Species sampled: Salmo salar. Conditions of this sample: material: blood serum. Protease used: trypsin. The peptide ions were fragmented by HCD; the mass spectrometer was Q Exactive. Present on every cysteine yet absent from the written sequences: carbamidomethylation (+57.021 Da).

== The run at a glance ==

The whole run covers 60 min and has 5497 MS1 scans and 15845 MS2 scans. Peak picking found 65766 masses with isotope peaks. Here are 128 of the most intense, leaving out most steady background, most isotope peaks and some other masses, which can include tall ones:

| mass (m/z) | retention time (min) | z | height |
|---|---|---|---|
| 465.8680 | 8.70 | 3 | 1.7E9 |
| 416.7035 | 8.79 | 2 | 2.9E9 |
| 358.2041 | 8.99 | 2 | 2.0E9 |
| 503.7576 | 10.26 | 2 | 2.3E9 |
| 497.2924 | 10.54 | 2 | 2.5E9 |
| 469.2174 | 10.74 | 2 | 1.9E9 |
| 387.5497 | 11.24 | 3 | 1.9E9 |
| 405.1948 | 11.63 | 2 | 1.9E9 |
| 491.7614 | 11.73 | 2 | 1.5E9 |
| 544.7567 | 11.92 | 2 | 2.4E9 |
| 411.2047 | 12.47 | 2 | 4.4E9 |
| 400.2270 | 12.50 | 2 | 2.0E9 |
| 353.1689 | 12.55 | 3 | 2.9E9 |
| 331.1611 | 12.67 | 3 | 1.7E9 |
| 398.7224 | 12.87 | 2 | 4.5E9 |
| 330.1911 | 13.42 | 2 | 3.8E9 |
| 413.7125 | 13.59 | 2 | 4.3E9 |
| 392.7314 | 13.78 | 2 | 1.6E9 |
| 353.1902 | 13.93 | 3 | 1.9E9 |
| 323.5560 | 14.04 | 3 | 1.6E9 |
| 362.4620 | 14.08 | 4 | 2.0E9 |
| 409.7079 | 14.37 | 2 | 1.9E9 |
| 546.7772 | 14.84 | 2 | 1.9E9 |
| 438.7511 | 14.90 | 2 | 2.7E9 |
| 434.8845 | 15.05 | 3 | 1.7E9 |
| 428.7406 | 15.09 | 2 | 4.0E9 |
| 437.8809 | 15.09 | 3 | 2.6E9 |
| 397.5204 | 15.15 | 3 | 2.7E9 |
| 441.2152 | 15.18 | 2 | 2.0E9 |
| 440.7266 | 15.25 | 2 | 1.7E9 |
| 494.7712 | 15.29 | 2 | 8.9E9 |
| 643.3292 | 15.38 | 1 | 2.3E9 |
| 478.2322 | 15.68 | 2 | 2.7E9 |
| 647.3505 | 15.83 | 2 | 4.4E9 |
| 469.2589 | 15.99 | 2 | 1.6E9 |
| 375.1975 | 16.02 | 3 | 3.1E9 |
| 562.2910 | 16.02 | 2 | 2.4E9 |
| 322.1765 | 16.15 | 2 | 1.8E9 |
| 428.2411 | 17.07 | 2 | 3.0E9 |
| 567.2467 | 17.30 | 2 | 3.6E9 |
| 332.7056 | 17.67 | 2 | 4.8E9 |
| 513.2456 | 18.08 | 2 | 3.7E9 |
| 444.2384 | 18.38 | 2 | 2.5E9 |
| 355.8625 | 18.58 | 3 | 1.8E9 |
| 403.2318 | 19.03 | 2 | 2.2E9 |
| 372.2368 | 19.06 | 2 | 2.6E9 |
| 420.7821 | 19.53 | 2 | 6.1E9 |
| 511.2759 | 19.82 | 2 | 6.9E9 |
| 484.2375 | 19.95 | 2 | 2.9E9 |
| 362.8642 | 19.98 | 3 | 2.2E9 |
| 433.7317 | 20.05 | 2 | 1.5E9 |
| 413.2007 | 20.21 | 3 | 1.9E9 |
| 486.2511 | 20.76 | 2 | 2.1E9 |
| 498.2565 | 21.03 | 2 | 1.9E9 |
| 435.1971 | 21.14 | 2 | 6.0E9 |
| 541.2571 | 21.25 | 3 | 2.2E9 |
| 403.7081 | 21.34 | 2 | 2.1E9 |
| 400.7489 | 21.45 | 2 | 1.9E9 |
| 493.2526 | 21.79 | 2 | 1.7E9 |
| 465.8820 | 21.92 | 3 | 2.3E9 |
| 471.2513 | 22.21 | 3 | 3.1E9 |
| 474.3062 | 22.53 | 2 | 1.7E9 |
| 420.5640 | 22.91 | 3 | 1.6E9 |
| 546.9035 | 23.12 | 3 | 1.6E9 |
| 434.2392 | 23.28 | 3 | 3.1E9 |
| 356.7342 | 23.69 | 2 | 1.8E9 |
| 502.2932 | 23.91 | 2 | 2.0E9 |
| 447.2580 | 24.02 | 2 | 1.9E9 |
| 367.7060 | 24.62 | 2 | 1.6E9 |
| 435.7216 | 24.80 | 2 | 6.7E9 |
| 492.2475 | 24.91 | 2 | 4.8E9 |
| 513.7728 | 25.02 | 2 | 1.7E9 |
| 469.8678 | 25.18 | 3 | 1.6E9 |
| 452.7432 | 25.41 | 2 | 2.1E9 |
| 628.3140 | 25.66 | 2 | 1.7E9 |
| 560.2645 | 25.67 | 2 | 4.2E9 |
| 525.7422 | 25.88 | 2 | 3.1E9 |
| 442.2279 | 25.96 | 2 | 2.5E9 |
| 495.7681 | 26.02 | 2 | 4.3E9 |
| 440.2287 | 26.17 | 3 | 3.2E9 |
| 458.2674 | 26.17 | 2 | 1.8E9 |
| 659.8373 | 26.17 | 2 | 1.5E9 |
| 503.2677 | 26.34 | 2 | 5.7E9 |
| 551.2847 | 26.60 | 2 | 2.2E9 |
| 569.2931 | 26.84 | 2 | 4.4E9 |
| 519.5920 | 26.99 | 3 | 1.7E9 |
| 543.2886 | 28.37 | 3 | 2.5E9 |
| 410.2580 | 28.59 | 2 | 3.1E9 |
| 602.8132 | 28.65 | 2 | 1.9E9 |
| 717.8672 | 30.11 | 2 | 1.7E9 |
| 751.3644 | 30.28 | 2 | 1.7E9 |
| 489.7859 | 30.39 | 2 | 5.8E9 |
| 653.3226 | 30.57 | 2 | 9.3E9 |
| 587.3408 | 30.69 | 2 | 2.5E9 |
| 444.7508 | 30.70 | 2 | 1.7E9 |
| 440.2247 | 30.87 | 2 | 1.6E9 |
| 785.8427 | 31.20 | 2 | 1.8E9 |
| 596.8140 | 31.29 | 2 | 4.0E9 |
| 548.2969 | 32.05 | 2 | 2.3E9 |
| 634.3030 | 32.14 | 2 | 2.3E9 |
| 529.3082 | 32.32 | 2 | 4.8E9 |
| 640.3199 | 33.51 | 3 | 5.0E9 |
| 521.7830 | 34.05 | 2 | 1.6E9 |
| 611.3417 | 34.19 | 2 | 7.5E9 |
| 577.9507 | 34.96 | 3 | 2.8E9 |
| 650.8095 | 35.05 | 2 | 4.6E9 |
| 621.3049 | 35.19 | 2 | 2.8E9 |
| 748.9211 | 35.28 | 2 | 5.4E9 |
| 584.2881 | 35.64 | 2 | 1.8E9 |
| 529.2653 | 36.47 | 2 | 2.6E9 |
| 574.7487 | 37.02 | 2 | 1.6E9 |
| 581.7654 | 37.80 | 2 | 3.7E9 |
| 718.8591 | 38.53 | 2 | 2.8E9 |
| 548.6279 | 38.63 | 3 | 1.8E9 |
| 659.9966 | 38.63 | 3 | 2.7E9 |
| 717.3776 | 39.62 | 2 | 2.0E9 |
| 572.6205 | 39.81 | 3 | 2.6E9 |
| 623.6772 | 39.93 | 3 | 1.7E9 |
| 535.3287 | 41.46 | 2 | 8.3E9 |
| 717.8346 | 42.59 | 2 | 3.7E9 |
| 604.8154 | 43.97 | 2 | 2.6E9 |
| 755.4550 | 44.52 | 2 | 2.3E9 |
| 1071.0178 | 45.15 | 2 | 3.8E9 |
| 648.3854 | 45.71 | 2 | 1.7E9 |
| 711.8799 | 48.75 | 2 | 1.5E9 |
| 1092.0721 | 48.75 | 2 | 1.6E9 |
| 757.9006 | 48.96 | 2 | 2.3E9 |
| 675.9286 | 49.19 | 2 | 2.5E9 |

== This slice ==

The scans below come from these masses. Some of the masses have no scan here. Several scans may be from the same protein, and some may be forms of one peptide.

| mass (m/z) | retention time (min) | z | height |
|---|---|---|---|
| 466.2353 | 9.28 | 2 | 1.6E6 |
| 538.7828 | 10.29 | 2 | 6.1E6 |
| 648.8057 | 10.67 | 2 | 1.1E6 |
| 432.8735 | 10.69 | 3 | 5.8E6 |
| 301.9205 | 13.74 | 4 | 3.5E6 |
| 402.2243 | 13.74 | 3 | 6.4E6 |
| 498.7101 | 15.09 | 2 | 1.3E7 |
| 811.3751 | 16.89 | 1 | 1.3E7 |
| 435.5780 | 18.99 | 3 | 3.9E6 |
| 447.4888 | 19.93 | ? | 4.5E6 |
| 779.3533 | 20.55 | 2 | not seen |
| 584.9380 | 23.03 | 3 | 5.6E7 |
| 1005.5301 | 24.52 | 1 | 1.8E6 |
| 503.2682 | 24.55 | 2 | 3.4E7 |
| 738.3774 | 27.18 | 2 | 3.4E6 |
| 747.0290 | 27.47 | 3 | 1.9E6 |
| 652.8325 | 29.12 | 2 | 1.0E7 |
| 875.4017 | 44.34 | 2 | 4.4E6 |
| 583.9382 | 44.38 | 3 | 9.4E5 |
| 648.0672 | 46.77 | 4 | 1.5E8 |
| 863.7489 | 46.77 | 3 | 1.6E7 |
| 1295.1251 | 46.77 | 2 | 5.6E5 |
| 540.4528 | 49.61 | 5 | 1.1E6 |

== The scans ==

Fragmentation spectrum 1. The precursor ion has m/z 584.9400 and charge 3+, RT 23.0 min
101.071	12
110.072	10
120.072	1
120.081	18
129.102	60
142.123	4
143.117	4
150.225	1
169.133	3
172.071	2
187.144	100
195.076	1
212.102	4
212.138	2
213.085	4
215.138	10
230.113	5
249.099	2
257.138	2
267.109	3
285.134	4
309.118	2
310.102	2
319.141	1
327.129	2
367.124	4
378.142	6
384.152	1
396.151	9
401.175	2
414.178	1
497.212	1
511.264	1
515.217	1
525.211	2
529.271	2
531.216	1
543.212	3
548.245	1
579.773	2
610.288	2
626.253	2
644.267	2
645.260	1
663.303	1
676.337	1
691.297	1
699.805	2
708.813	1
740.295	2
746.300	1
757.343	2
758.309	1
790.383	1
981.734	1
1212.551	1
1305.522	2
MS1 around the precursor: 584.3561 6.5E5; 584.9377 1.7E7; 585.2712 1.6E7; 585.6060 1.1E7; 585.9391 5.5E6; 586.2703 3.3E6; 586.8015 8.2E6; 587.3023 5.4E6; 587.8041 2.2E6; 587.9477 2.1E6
Interpreted peaks: none
Top hit: no confident match

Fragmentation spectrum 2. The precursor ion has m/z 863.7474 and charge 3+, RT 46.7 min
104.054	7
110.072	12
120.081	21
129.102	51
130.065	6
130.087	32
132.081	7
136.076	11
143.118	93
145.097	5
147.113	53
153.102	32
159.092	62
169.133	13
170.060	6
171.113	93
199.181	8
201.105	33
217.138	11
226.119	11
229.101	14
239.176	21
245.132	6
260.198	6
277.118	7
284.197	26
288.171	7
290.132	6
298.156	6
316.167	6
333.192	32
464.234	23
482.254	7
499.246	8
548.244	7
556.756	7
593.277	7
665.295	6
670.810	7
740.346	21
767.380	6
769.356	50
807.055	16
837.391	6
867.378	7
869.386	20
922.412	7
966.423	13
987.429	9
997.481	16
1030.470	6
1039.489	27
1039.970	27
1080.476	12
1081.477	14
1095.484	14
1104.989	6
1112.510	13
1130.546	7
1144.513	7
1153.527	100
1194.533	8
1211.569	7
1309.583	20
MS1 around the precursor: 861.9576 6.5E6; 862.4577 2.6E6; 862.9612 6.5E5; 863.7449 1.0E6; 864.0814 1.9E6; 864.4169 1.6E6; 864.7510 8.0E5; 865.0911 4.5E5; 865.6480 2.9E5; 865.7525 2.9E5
Interpreted peaks:
147.113: y1 +K
333.192: y2 +W
464.234: y3 +M
593.277: y4 +E
740.346: y5 +F
869.386: y6 +E
997.481: y7 +K
499.246: y7^2+
1112.510: y8 +D
556.756: y8^2+
1211.569: y9 +V
670.810: y10^2+ +E
1039.489: y16^2+
1104.989: y17^2+ +M
1153.527: y18^2+ +P
769.356: y18^3+
171.113: b2 +GL
284.197: b3 +L
129.102: y1-H2O
130.087: y1-NH3
316.167: y2-NH3
1095.484: y8-NH3
548.244: y8-NH3^2+
1030.470: y16-H2O^2+
1144.513: y18-H2O^2+
153.102: b2-H2O
143.118: a2
201.105: internal PM-CO
229.101: internal PM
277.118: internal EF
482.254: internal PMPR
104.054: imm. M
120.081: imm. F
159.092: imm. W
Top hit: GLLPMPRPEEEEVDKEFEMWK (confidence 0.99)

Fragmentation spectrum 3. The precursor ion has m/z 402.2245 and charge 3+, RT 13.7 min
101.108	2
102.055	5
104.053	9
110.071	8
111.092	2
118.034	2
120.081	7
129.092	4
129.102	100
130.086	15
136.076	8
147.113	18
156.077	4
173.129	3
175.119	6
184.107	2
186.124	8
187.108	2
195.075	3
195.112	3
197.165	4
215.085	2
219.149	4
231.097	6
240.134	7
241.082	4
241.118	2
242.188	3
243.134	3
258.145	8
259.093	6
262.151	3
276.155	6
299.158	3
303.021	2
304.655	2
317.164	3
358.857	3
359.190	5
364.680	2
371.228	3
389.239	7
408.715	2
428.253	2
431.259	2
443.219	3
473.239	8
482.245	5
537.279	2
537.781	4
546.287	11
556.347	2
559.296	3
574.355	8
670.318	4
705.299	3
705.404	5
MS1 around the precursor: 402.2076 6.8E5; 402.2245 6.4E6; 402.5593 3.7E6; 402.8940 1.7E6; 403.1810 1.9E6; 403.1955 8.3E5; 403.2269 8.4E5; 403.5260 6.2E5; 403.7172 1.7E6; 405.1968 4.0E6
Interpreted peaks:
147.113: y1 +K
276.155: y2 +E
389.239: y3 +L
574.355: y5 +GK
705.404: y6 +M
482.245: y8^2+ +EE
546.287: y9^2+ +K
242.188: b2 +LK
371.228: b3 +E
408.715: b7^2+
129.102: y1-H2O
130.086: y1-NH3
258.145: y2-H2O
556.347: y5-H2O
473.239: y8-H2O^2+
537.279: y9-H2O^2+
537.781: y9-NH3^2+
670.318: b6-H2O
317.164: internal MGK
428.253: internal GKLE
101.108: imm. K
102.055: imm. E
104.053: imm. M
Top hit: LKEEMGKLEK (confidence 0.99)

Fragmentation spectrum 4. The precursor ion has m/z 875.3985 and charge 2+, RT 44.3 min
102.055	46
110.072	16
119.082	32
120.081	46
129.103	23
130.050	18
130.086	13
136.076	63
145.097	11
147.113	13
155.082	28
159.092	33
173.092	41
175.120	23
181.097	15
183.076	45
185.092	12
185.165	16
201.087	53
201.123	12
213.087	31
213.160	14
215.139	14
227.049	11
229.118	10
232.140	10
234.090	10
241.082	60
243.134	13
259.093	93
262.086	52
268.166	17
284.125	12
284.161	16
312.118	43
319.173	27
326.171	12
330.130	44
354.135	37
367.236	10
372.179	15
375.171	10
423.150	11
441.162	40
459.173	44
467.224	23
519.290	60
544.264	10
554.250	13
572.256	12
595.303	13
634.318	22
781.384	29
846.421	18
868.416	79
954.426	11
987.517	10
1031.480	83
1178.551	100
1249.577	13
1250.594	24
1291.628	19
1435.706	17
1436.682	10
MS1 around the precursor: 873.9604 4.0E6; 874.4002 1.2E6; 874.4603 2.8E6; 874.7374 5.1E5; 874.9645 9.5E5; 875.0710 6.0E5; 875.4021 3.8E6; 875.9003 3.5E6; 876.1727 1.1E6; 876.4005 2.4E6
Interpreted peaks:
175.120: y1 +R
232.140: y2 +G
319.173: y3 +S
519.290: y5 +TV
634.318: y6 +D
781.384: y7 +F
868.416: y8 +S
1031.480: y9 +Y
1178.551: y10 +F
1291.628: y11 +I
201.087: b2 +EA
330.130: b3 +E
459.173: b4 +E
572.256: b5 +I
183.076: b2-H2O
312.118: b3-H2O
441.162: b4-H2O
554.250: b5-H2O
102.055: a1
173.092: a2
544.264: a5
201.123: internal TV
215.139: internal EI-CO
241.082: internal EE-H2O
243.134: internal EI
259.093: internal EE
372.179: internal EEI
120.081: imm. F
136.076: imm. Y
Top hit: EAEEIFYSFDTVSGR (confidence 0.99)

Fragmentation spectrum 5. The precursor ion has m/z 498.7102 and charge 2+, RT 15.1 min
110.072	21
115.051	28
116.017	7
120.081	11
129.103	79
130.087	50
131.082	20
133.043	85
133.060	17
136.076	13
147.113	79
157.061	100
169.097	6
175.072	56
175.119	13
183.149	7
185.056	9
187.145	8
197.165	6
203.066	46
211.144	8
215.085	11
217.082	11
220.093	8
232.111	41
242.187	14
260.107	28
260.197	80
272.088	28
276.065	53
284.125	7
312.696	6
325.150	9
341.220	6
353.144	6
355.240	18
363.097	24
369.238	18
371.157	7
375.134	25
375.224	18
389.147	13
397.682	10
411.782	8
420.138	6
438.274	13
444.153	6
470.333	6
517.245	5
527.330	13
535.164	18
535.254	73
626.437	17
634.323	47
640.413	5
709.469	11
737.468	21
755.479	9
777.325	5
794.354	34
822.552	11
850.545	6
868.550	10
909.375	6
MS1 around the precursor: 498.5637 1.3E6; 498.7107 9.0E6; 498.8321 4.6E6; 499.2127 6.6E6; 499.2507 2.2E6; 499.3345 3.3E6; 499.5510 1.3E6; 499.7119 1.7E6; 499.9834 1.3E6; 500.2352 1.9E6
Interpreted peaks:
147.113: y1 +K
260.197: y2 +L
375.224: y3 +D
535.254: y4 +C
634.323: y5 +V
794.354: y6 +C
397.682: y6^2+
909.375: y7 +D
203.066: b2 +SD
363.097: b3 +C
129.103: y1-H2O
130.087: y1-NH3
242.187: y2-H2O
517.245: y4-H2O
777.325: y6-NH3
185.056: b2-H2O
444.153: b4-H2O
175.072: a2
375.134: internal DCV
389.147: internal CDL
420.138: internal CVC
535.164: internal DCVC
133.043: imm. C(cam)
Top hit: SDCVCDLK (confidence 0.99)

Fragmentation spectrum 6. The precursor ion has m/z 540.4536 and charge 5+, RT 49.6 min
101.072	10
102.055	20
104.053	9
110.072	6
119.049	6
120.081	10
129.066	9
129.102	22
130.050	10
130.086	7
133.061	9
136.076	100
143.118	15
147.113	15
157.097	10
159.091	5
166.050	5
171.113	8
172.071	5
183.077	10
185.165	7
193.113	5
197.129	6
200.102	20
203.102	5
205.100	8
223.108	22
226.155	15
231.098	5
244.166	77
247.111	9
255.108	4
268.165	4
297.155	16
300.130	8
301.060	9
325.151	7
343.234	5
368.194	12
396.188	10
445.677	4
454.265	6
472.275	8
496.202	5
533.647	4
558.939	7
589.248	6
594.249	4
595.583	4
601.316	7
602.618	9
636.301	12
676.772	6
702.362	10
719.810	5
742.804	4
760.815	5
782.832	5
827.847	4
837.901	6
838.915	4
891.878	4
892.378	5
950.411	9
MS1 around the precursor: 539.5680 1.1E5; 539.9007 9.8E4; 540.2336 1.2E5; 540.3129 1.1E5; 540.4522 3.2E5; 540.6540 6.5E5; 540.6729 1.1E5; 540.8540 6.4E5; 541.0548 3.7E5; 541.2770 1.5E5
Interpreted peaks:
147.113: y1 +K
244.166: y2 +P
343.234: y3 +V
472.275: y4 +E
601.316: y5 +E
702.362: y6 +T
837.901: y15^2+
558.939: y15^3+
602.618: y16^3+ +M
636.301: y17^3+ +T
129.066: b2 +AG
300.130: b4 +NG
891.878: b17^2+
129.102: y1-H2O
130.086: y1-NH3
226.155: y2-H2O
454.265: y4-H2O
396.188: b5-NH3
101.072: a2
143.118: internal GL-CO
171.113: internal GL
172.071: internal GN
197.129: internal VP
203.102: internal TT
231.098: internal TE
102.055: imm. E
104.053: imm. M
110.072: imm. H
136.076: imm. Y
892.378: b17^2+ M+1
Top hit: AGNGLESYTMAVNHLADLTTEEVPK and a potassium ion in place of a proton (+37.956 Da), position not fixed by the fragments (confidence 0.90)

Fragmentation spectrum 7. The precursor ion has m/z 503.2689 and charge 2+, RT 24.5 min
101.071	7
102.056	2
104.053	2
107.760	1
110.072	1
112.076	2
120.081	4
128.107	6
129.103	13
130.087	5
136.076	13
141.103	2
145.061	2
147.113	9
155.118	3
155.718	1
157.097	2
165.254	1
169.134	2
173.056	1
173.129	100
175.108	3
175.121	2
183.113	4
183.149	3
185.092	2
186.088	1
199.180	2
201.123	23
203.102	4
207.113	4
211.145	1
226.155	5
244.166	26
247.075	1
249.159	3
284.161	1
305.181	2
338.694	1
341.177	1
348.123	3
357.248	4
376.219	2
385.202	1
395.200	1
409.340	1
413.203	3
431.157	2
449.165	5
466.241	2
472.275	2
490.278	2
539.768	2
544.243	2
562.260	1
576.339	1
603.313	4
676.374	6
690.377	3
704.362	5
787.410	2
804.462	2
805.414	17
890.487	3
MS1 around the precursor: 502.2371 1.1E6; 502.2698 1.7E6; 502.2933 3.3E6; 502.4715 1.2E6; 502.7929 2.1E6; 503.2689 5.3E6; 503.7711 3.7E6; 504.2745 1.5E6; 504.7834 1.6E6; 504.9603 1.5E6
Interpreted peaks:
147.113: y1 +K
244.166: y2 +P
357.248: y3 +L
472.275: y4 +D
603.313: y5 +M
704.362: y6 +T
805.414: y7 +T
201.123: b2 +TV
129.103: y1-H2O
130.087: y1-NH3
226.155: y2-H2O
787.410: y7-H2O
183.113: b2-H2O
284.161: b3-H2O
385.202: b4-H2O
173.129: a2
175.108: internal TT-CO
183.149: internal LP-CO
185.092: internal TT-H2O
203.102: internal TT
211.145: internal LP
247.075: internal MD
348.123: internal TMD
104.053: imm. M
Top hit: TVTTMDLPK (confidence 0.99)
Likely also present: ISLNTVASAK (2+), giving y3 305.181, y4 376.219, y6 576.339, y7 690.377

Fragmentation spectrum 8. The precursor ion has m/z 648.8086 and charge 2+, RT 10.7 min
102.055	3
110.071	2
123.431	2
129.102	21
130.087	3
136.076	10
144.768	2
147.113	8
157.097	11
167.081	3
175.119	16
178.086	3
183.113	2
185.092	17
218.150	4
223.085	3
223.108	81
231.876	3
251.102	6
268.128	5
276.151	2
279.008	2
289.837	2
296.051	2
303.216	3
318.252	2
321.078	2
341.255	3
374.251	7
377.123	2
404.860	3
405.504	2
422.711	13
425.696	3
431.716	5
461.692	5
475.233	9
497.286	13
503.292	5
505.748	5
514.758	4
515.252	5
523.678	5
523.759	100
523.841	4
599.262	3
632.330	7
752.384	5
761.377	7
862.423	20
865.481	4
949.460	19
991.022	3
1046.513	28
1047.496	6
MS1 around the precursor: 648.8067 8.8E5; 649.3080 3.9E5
Interpreted peaks:
175.119: y1 +R
303.216: y2 +K
374.251: y3 +A
503.292: y4 +E
632.330: y5 +E
761.377: y6 +E
862.423: y7 +T
431.716: y7^2+
949.460: y8 +S
475.233: y8^2+
1046.513: y9 +P
523.759: y9^2+
251.102: b2 +SY
422.711: y7-H2O^2+
514.758: y9-H2O^2+
515.252: y9-NH3^2+
223.108: a2
157.097: internal PS-CO
167.081: internal PS-H2O
185.092: internal PS
102.055: imm. E
136.076: imm. Y
Top hit: SYPSTEEEAKR (confidence 0.99)

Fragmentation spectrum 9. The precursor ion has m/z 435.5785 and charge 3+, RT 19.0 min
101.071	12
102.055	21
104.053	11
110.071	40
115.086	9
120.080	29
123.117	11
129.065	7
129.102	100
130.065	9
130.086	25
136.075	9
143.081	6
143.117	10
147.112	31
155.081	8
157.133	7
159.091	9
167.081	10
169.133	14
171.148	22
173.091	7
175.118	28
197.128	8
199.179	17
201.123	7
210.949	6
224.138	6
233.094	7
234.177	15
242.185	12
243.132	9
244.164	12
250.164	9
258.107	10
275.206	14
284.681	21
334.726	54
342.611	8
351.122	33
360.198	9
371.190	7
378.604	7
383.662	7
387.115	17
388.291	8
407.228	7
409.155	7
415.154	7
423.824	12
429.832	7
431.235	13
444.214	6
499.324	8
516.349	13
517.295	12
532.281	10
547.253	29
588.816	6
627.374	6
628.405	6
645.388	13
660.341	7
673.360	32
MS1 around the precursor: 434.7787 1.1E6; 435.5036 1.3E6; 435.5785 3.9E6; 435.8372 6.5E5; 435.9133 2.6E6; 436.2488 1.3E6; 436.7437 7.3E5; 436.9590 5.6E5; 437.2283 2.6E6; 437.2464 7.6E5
Interpreted peaks:
147.112: y1 +K
275.206: y2 +K
388.291: y3 +L
516.349: y4 +Q
645.388: y5 +E
588.816: y10^2+
547.253: b5
660.341: b6 +L
129.102: y1-H2O
130.086: y1-NH3
499.324: y4-NH3
250.164: y4-NH3^2+
627.374: y5-H2O
101.071: imm. Q
102.055: imm. E
104.053: imm. M
Top hit: KMESALEQLKK (confidence 0.99)

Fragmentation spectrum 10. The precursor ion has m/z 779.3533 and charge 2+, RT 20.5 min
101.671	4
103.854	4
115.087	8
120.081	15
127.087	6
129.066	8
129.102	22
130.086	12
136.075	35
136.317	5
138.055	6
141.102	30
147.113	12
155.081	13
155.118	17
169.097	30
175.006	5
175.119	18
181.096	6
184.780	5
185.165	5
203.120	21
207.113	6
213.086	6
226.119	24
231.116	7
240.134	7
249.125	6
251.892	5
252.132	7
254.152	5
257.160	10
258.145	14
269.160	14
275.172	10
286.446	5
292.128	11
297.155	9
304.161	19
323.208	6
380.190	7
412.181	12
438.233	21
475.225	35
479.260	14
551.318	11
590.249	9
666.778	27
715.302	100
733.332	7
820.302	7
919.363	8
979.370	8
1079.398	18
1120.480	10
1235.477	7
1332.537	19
Interpreted peaks:
147.113: y1 +K
275.172: y2 +Q
438.233: y3 +Y
551.318: y4 +I
169.097: b2 +PA
226.119: b3 +G
297.155: b4 +A
412.181: b5 +D
1120.480: b11
129.102: y1-H2O
130.086: y1-NH3
257.160: y2-H2O
258.145: y2-NH3
141.102: a2
269.160: a4
136.075: imm. Y
Top hit: PAGADCSQGYIYQK (confidence 0.99)

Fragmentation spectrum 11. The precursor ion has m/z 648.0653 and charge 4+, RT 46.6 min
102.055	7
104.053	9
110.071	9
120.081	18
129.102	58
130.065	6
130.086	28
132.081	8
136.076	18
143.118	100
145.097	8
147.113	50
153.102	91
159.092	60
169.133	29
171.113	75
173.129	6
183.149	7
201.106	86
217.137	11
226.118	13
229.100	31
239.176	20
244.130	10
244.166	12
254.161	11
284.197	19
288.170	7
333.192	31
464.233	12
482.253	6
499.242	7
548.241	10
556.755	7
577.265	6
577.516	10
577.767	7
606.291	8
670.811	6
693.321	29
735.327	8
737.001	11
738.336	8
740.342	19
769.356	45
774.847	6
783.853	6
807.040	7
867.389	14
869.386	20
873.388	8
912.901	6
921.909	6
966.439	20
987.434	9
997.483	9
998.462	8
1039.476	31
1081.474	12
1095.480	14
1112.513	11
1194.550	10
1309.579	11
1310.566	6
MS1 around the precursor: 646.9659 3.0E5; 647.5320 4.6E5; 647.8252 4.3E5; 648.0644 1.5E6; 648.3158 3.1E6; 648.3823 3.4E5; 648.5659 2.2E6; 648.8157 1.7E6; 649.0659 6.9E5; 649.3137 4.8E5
Same neutral mass as scan 2, in a different charge state and at about the same time. Shared peaks include that scan's y6, y7, y7^2+, y8, y8^2+, y10^2+, y16^2+ and y18^3+.
Interpreted peaks:
147.113: y1 +K
333.192: y2 +W
464.233: y3 +M
740.342: y5 +FE
869.386: y6 +E
997.483: y7 +K
499.242: y7^2+
1112.513: y8 +D
556.755: y8^2+
606.291: y9^2+ +V
670.811: y10^2+ +E
735.327: y11^2+ +E
912.901: y14^2+ +PEE
1039.476: y16^2+ +PR
693.321: y16^3+
737.001: y17^3+ +M
769.356: y18^3+ +P
577.265: y18^4+
807.040: y19^3+ +L
171.113: b2 +GL
284.197: b3 +L
129.102: y1-H2O
130.086: y1-NH3
1095.480: y8-NH3
548.241: y8-NH3^2+
1194.550: y9-NH3
153.102: b2-H2O
143.118: a2
201.106: internal PM-CO
229.100: internal PM
244.130: internal DK
254.161: internal PR
482.253: internal PMPR
738.336: internal PRPEEE
102.055: imm. E
104.053: imm. M
120.081: imm. F
159.092: imm. W
577.516: y18^4+ M+1
577.767: y18^4+ M+2
Top hit: GLLPMPRPEEEEVDKEFEMWK (confidence 0.99)

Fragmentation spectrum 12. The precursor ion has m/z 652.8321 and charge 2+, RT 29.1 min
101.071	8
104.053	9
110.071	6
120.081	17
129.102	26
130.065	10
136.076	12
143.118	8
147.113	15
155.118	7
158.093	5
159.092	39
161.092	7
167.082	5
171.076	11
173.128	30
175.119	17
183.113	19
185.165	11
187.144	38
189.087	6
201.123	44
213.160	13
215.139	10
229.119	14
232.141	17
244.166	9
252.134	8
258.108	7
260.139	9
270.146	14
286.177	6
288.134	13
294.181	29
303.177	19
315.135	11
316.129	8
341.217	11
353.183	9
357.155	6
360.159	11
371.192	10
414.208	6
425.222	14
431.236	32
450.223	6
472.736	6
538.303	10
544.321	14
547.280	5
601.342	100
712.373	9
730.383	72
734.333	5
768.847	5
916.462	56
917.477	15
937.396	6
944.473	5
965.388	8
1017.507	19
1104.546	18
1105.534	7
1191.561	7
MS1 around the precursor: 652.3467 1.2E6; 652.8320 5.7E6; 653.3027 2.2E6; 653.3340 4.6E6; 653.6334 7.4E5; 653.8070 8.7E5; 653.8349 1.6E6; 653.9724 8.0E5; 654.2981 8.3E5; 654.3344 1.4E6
Interpreted peaks:
175.119: y1 +R
232.141: y2 +G
303.177: y3 +A
431.236: y4 +Q
544.321: y5 +I
601.342: y6 +G
730.383: y7 +E
916.462: y8 +W
1017.507: y9 +T
1104.546: y10 +S
201.123: b2 +LS
158.093: y1-NH3
414.208: y4-NH3
712.373: y7-H2O
450.223: y8-NH3^2+
183.113: b2-H2O
270.146: b3-H2O
371.192: b4-H2O
173.128: a2
161.092: internal ST-CO
171.076: internal ST-H2O
189.087: internal ST
260.139: internal TW-CO
288.134: internal TW
316.129: internal WE
101.071: imm. Q
159.092: imm. W
Top hit: LSSTWEGIQAGR (confidence 0.99)

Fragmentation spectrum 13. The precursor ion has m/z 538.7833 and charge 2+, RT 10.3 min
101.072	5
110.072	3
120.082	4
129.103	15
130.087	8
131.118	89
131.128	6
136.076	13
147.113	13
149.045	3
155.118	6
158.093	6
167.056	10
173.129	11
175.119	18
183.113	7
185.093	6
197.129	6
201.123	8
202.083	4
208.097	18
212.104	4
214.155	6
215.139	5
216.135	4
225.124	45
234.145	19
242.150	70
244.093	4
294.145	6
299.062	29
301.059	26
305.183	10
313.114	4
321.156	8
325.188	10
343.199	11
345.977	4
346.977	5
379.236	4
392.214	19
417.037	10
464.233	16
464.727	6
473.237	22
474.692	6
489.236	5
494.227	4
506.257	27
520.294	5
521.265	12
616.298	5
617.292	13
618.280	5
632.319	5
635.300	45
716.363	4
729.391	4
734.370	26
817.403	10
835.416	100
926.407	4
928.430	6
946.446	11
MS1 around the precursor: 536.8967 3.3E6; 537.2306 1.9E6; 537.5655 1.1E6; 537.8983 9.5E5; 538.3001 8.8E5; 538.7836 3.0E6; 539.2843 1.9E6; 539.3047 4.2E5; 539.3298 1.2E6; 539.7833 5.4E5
Interpreted peaks:
147.113: y1 +K
234.145: y2 +S
305.183: y3 +A
392.214: y4 +S
506.257: y5 +N
635.300: y6 +E
734.370: y7 +V
835.416: y8 +T
242.150: b2 +LQ
343.199: b3 +T
129.103: y1-H2O
130.087: y1-NH3
216.135: y2-H2O
617.292: y6-H2O
716.363: y7-H2O
817.403: y8-H2O
946.446: y9-NH3
473.237: y9-H2O^2+
225.124: b2-NH3
325.188: b3-H2O
214.155: a2
173.129: internal TV-CO
183.113: internal TV-H2O
201.123: internal TV
202.083: internal NS
244.093: internal EN
101.072: imm. Q
Top hit: LQTVENSASK (confidence 0.99)

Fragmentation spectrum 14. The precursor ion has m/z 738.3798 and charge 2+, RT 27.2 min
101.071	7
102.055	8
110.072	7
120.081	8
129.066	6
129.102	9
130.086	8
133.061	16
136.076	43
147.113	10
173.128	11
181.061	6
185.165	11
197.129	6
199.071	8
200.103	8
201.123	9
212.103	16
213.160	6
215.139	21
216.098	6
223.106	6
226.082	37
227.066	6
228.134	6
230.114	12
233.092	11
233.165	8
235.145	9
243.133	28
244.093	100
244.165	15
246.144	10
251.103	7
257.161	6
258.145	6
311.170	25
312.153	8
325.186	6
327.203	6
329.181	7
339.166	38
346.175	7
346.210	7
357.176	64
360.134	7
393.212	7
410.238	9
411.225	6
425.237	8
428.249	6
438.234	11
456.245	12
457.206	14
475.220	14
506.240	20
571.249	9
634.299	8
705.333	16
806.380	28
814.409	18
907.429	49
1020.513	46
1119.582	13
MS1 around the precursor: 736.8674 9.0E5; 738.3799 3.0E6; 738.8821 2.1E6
Interpreted peaks:
147.113: y1 +K
346.210: y3 +AQ
506.240: y4 +C
634.299: y5 +Q
705.333: y6 +A
806.380: y7 +T
907.429: y8 +T
1020.513: y9 +L
1119.582: y10 +V
244.093: b2 +EN
357.176: b3 +L
456.245: b4 +V
129.102: y1-H2O
130.086: y1-NH3
257.161: y2-H2O
258.145: y2-NH3
226.082: b2-H2O
227.066: b2-NH3
339.166: b3-H2O
438.234: b4-H2O
102.055: a1
216.098: a2
329.181: a3
428.249: a4
185.165: internal LV-CO
197.129: internal LT-H2O
200.103: internal AQ
213.160: internal LV
215.139: internal LT
228.134: internal NL
327.203: internal NLV
360.134: internal AQC
101.071: imm. Q
Top hit: ENLVLTTAQCAQK (confidence 0.99)

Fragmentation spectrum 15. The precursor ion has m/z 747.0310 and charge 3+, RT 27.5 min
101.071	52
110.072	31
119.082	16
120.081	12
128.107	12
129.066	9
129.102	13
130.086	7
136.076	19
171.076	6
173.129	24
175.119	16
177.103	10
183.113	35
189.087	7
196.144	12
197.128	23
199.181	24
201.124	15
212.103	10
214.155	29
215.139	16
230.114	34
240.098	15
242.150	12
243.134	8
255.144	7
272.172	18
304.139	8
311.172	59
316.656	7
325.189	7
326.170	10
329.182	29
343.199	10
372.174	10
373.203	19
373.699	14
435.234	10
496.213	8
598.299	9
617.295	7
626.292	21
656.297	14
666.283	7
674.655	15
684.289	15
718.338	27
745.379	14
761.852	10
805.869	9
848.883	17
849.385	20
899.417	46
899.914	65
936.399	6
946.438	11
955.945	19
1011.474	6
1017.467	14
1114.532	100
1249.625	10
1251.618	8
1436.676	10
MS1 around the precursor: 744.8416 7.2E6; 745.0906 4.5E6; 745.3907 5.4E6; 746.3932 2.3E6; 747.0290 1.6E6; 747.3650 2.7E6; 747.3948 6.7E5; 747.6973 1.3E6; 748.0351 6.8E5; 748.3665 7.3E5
Interpreted peaks:
175.119: y1 +R
272.172: y2 +P
435.234: y3 +Y
598.299: y4 +Y
745.379: y5 +F
946.438: y7 +NS
1017.467: y8 +A
1114.532: y9 +P
626.292: y10^2+ +H
718.338: y12^2+ +PS
761.852: y13^2+ +S
848.883: y15^2+ +SS
899.417: y16^2+ +T
955.945: y17^2+ +I
201.124: b2 +VT
329.182: b3 +Q
255.144: y2-NH3
617.295: y10-H2O^2+
1011.474: y18-NH3^2+
183.113: b2-H2O
311.172: b3-H2O
173.129: a2
171.076: internal TS-H2O
189.087: internal TS
197.128: internal IT-H2O
212.103: internal TQ-H2O
214.155: internal QI-CO
215.139: internal IT
230.114: internal TQ
242.150: internal QI
325.189: internal TQI-H2O
343.199: internal TQI
101.071: imm. Q
110.072: imm. H
120.081: imm. F
136.076: imm. Y
849.385: y15^2+ M+1
899.914: y16^2+ M+1
Top hit: VTQITSSSPSHPANSFYYPR (confidence 0.99)

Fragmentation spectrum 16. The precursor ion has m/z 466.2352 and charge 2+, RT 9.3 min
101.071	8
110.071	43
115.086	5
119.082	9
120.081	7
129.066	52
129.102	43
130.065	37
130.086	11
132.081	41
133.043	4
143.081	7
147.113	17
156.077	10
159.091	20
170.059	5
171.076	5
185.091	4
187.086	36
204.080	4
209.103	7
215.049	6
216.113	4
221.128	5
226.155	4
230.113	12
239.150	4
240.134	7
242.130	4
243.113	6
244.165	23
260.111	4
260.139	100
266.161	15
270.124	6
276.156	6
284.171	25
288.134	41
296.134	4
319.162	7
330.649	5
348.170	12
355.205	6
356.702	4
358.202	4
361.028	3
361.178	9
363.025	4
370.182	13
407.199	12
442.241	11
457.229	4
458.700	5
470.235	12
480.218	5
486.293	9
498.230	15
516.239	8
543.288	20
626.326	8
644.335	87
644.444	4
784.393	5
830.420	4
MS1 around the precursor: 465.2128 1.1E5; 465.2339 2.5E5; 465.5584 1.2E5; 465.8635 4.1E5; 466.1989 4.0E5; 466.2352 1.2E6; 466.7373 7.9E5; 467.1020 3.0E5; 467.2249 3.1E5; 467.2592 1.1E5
Interpreted peaks:
147.113: y1 +K
284.171: y2 +H
355.205: y3 +A
442.241: y4 +S
543.288: y5 +T
644.335: y6 +T
830.420: y7 +W
288.134: b2 +TW
129.102: y1-H2O
130.086: y1-NH3
266.161: y2-H2O
626.326: y6-H2O
407.199: y7-NH3^2+
270.124: b2-H2O
260.139: a2
457.229: precursor-H2O^2+
209.103: internal AH
296.134: internal SAH
110.071: imm. H
159.091: imm. W
Top hit: TWTTSAHK (confidence 0.99)

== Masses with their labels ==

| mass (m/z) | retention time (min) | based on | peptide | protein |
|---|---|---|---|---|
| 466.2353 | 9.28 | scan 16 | TWTTSAHK | Olfactomedin-4 (A0A1S3MMF4) |
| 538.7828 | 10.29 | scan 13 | LQTVENSASK | Olfactomedin-4 (A0A1S3MMF4) |
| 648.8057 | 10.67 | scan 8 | SYPSTEEEAKR | salarin |
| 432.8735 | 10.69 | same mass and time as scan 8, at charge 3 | SYPSTEEEAKR | salarin |
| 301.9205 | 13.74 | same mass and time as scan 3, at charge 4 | LKEEMGKLEK | Olfactomedin-4 (A0A1S3MMF4) |
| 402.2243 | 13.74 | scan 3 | LKEEMGKLEK | Olfactomedin-4 (A0A1S3MMF4) |
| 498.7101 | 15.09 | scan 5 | SDCVCDLK | Olfactomedin-4 (A0A1S3MMF4) |
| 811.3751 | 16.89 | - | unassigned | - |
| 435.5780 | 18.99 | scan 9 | KMESALEQLKK | Transaldolase (A0ABM3E089) |
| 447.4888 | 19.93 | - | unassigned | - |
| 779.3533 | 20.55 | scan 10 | PAGADCSQGYIYQK | proza |
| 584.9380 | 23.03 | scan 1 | unassigned | - |
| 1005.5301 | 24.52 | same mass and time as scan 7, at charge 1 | TVTTMDLPK | Olfactomedin-4 (A0A1S3MMF4) |
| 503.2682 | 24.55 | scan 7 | TVTTMDLPK | Olfactomedin-4 (A0A1S3MMF4) |
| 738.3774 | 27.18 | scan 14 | ENLVLTTAQCAQK | proza |
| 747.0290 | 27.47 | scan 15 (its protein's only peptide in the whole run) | VTQITSSSPSHPANSFYYPR | SPON2 (rests on one peptide) |
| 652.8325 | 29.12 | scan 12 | LSSTWEGIQAGR | Transaldolase (A0ABM3E089) |
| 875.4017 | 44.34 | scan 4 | EAEEIFYSFDTVSGR | Olfactomedin-4 (A0A1S3MMF4) |
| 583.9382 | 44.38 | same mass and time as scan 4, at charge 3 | EAEEIFYSFDTVSGR | Olfactomedin-4 (A0A1S3MMF4) |
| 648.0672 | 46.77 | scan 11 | GLLPMPRPEEEEVDKEFEMWK | salarin |
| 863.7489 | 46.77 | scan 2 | GLLPMPRPEEEEVDKEFEMWK | salarin |
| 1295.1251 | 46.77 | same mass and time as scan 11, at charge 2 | GLLPMPRPEEEEVDKEFEMWK | salarin |
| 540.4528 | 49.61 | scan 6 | AGNGLESYTMAVNHLADLTTEEVPK, carrying a potassium ion in place of a proton (+37.956 Da) at an undetermined site | salarin |

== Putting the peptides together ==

- Scans 2, 6, 8 and 11: 3 peptides of Cystein proteinase inhibitor protein salarin (salarin, Q70SU8). These scans cover residues 44-54 and 72-117 of its 342 residues.
- Scans 3, 4, 5, 7, 13 and 16: 6 peptides of Olfactomedin-4 (LOC106573648, A0A1S3MMF4). These scans cover residues 24-31, 42-51, 137-146, 306-314, 374-381 and 403-417 of its 461 residues.
- Scans 9 and 12: 2 peptides of Transaldolase (LOC106587773, A0ABM3E089). These scans cover residues 11-21 and 144-155 of its 338 residues.
- Scans 10 and 14: 2 peptides of Coagulation factor X (proza, A0ABM3EXT5). These scans cover residues 236-248 and 406-419 of its 434 residues.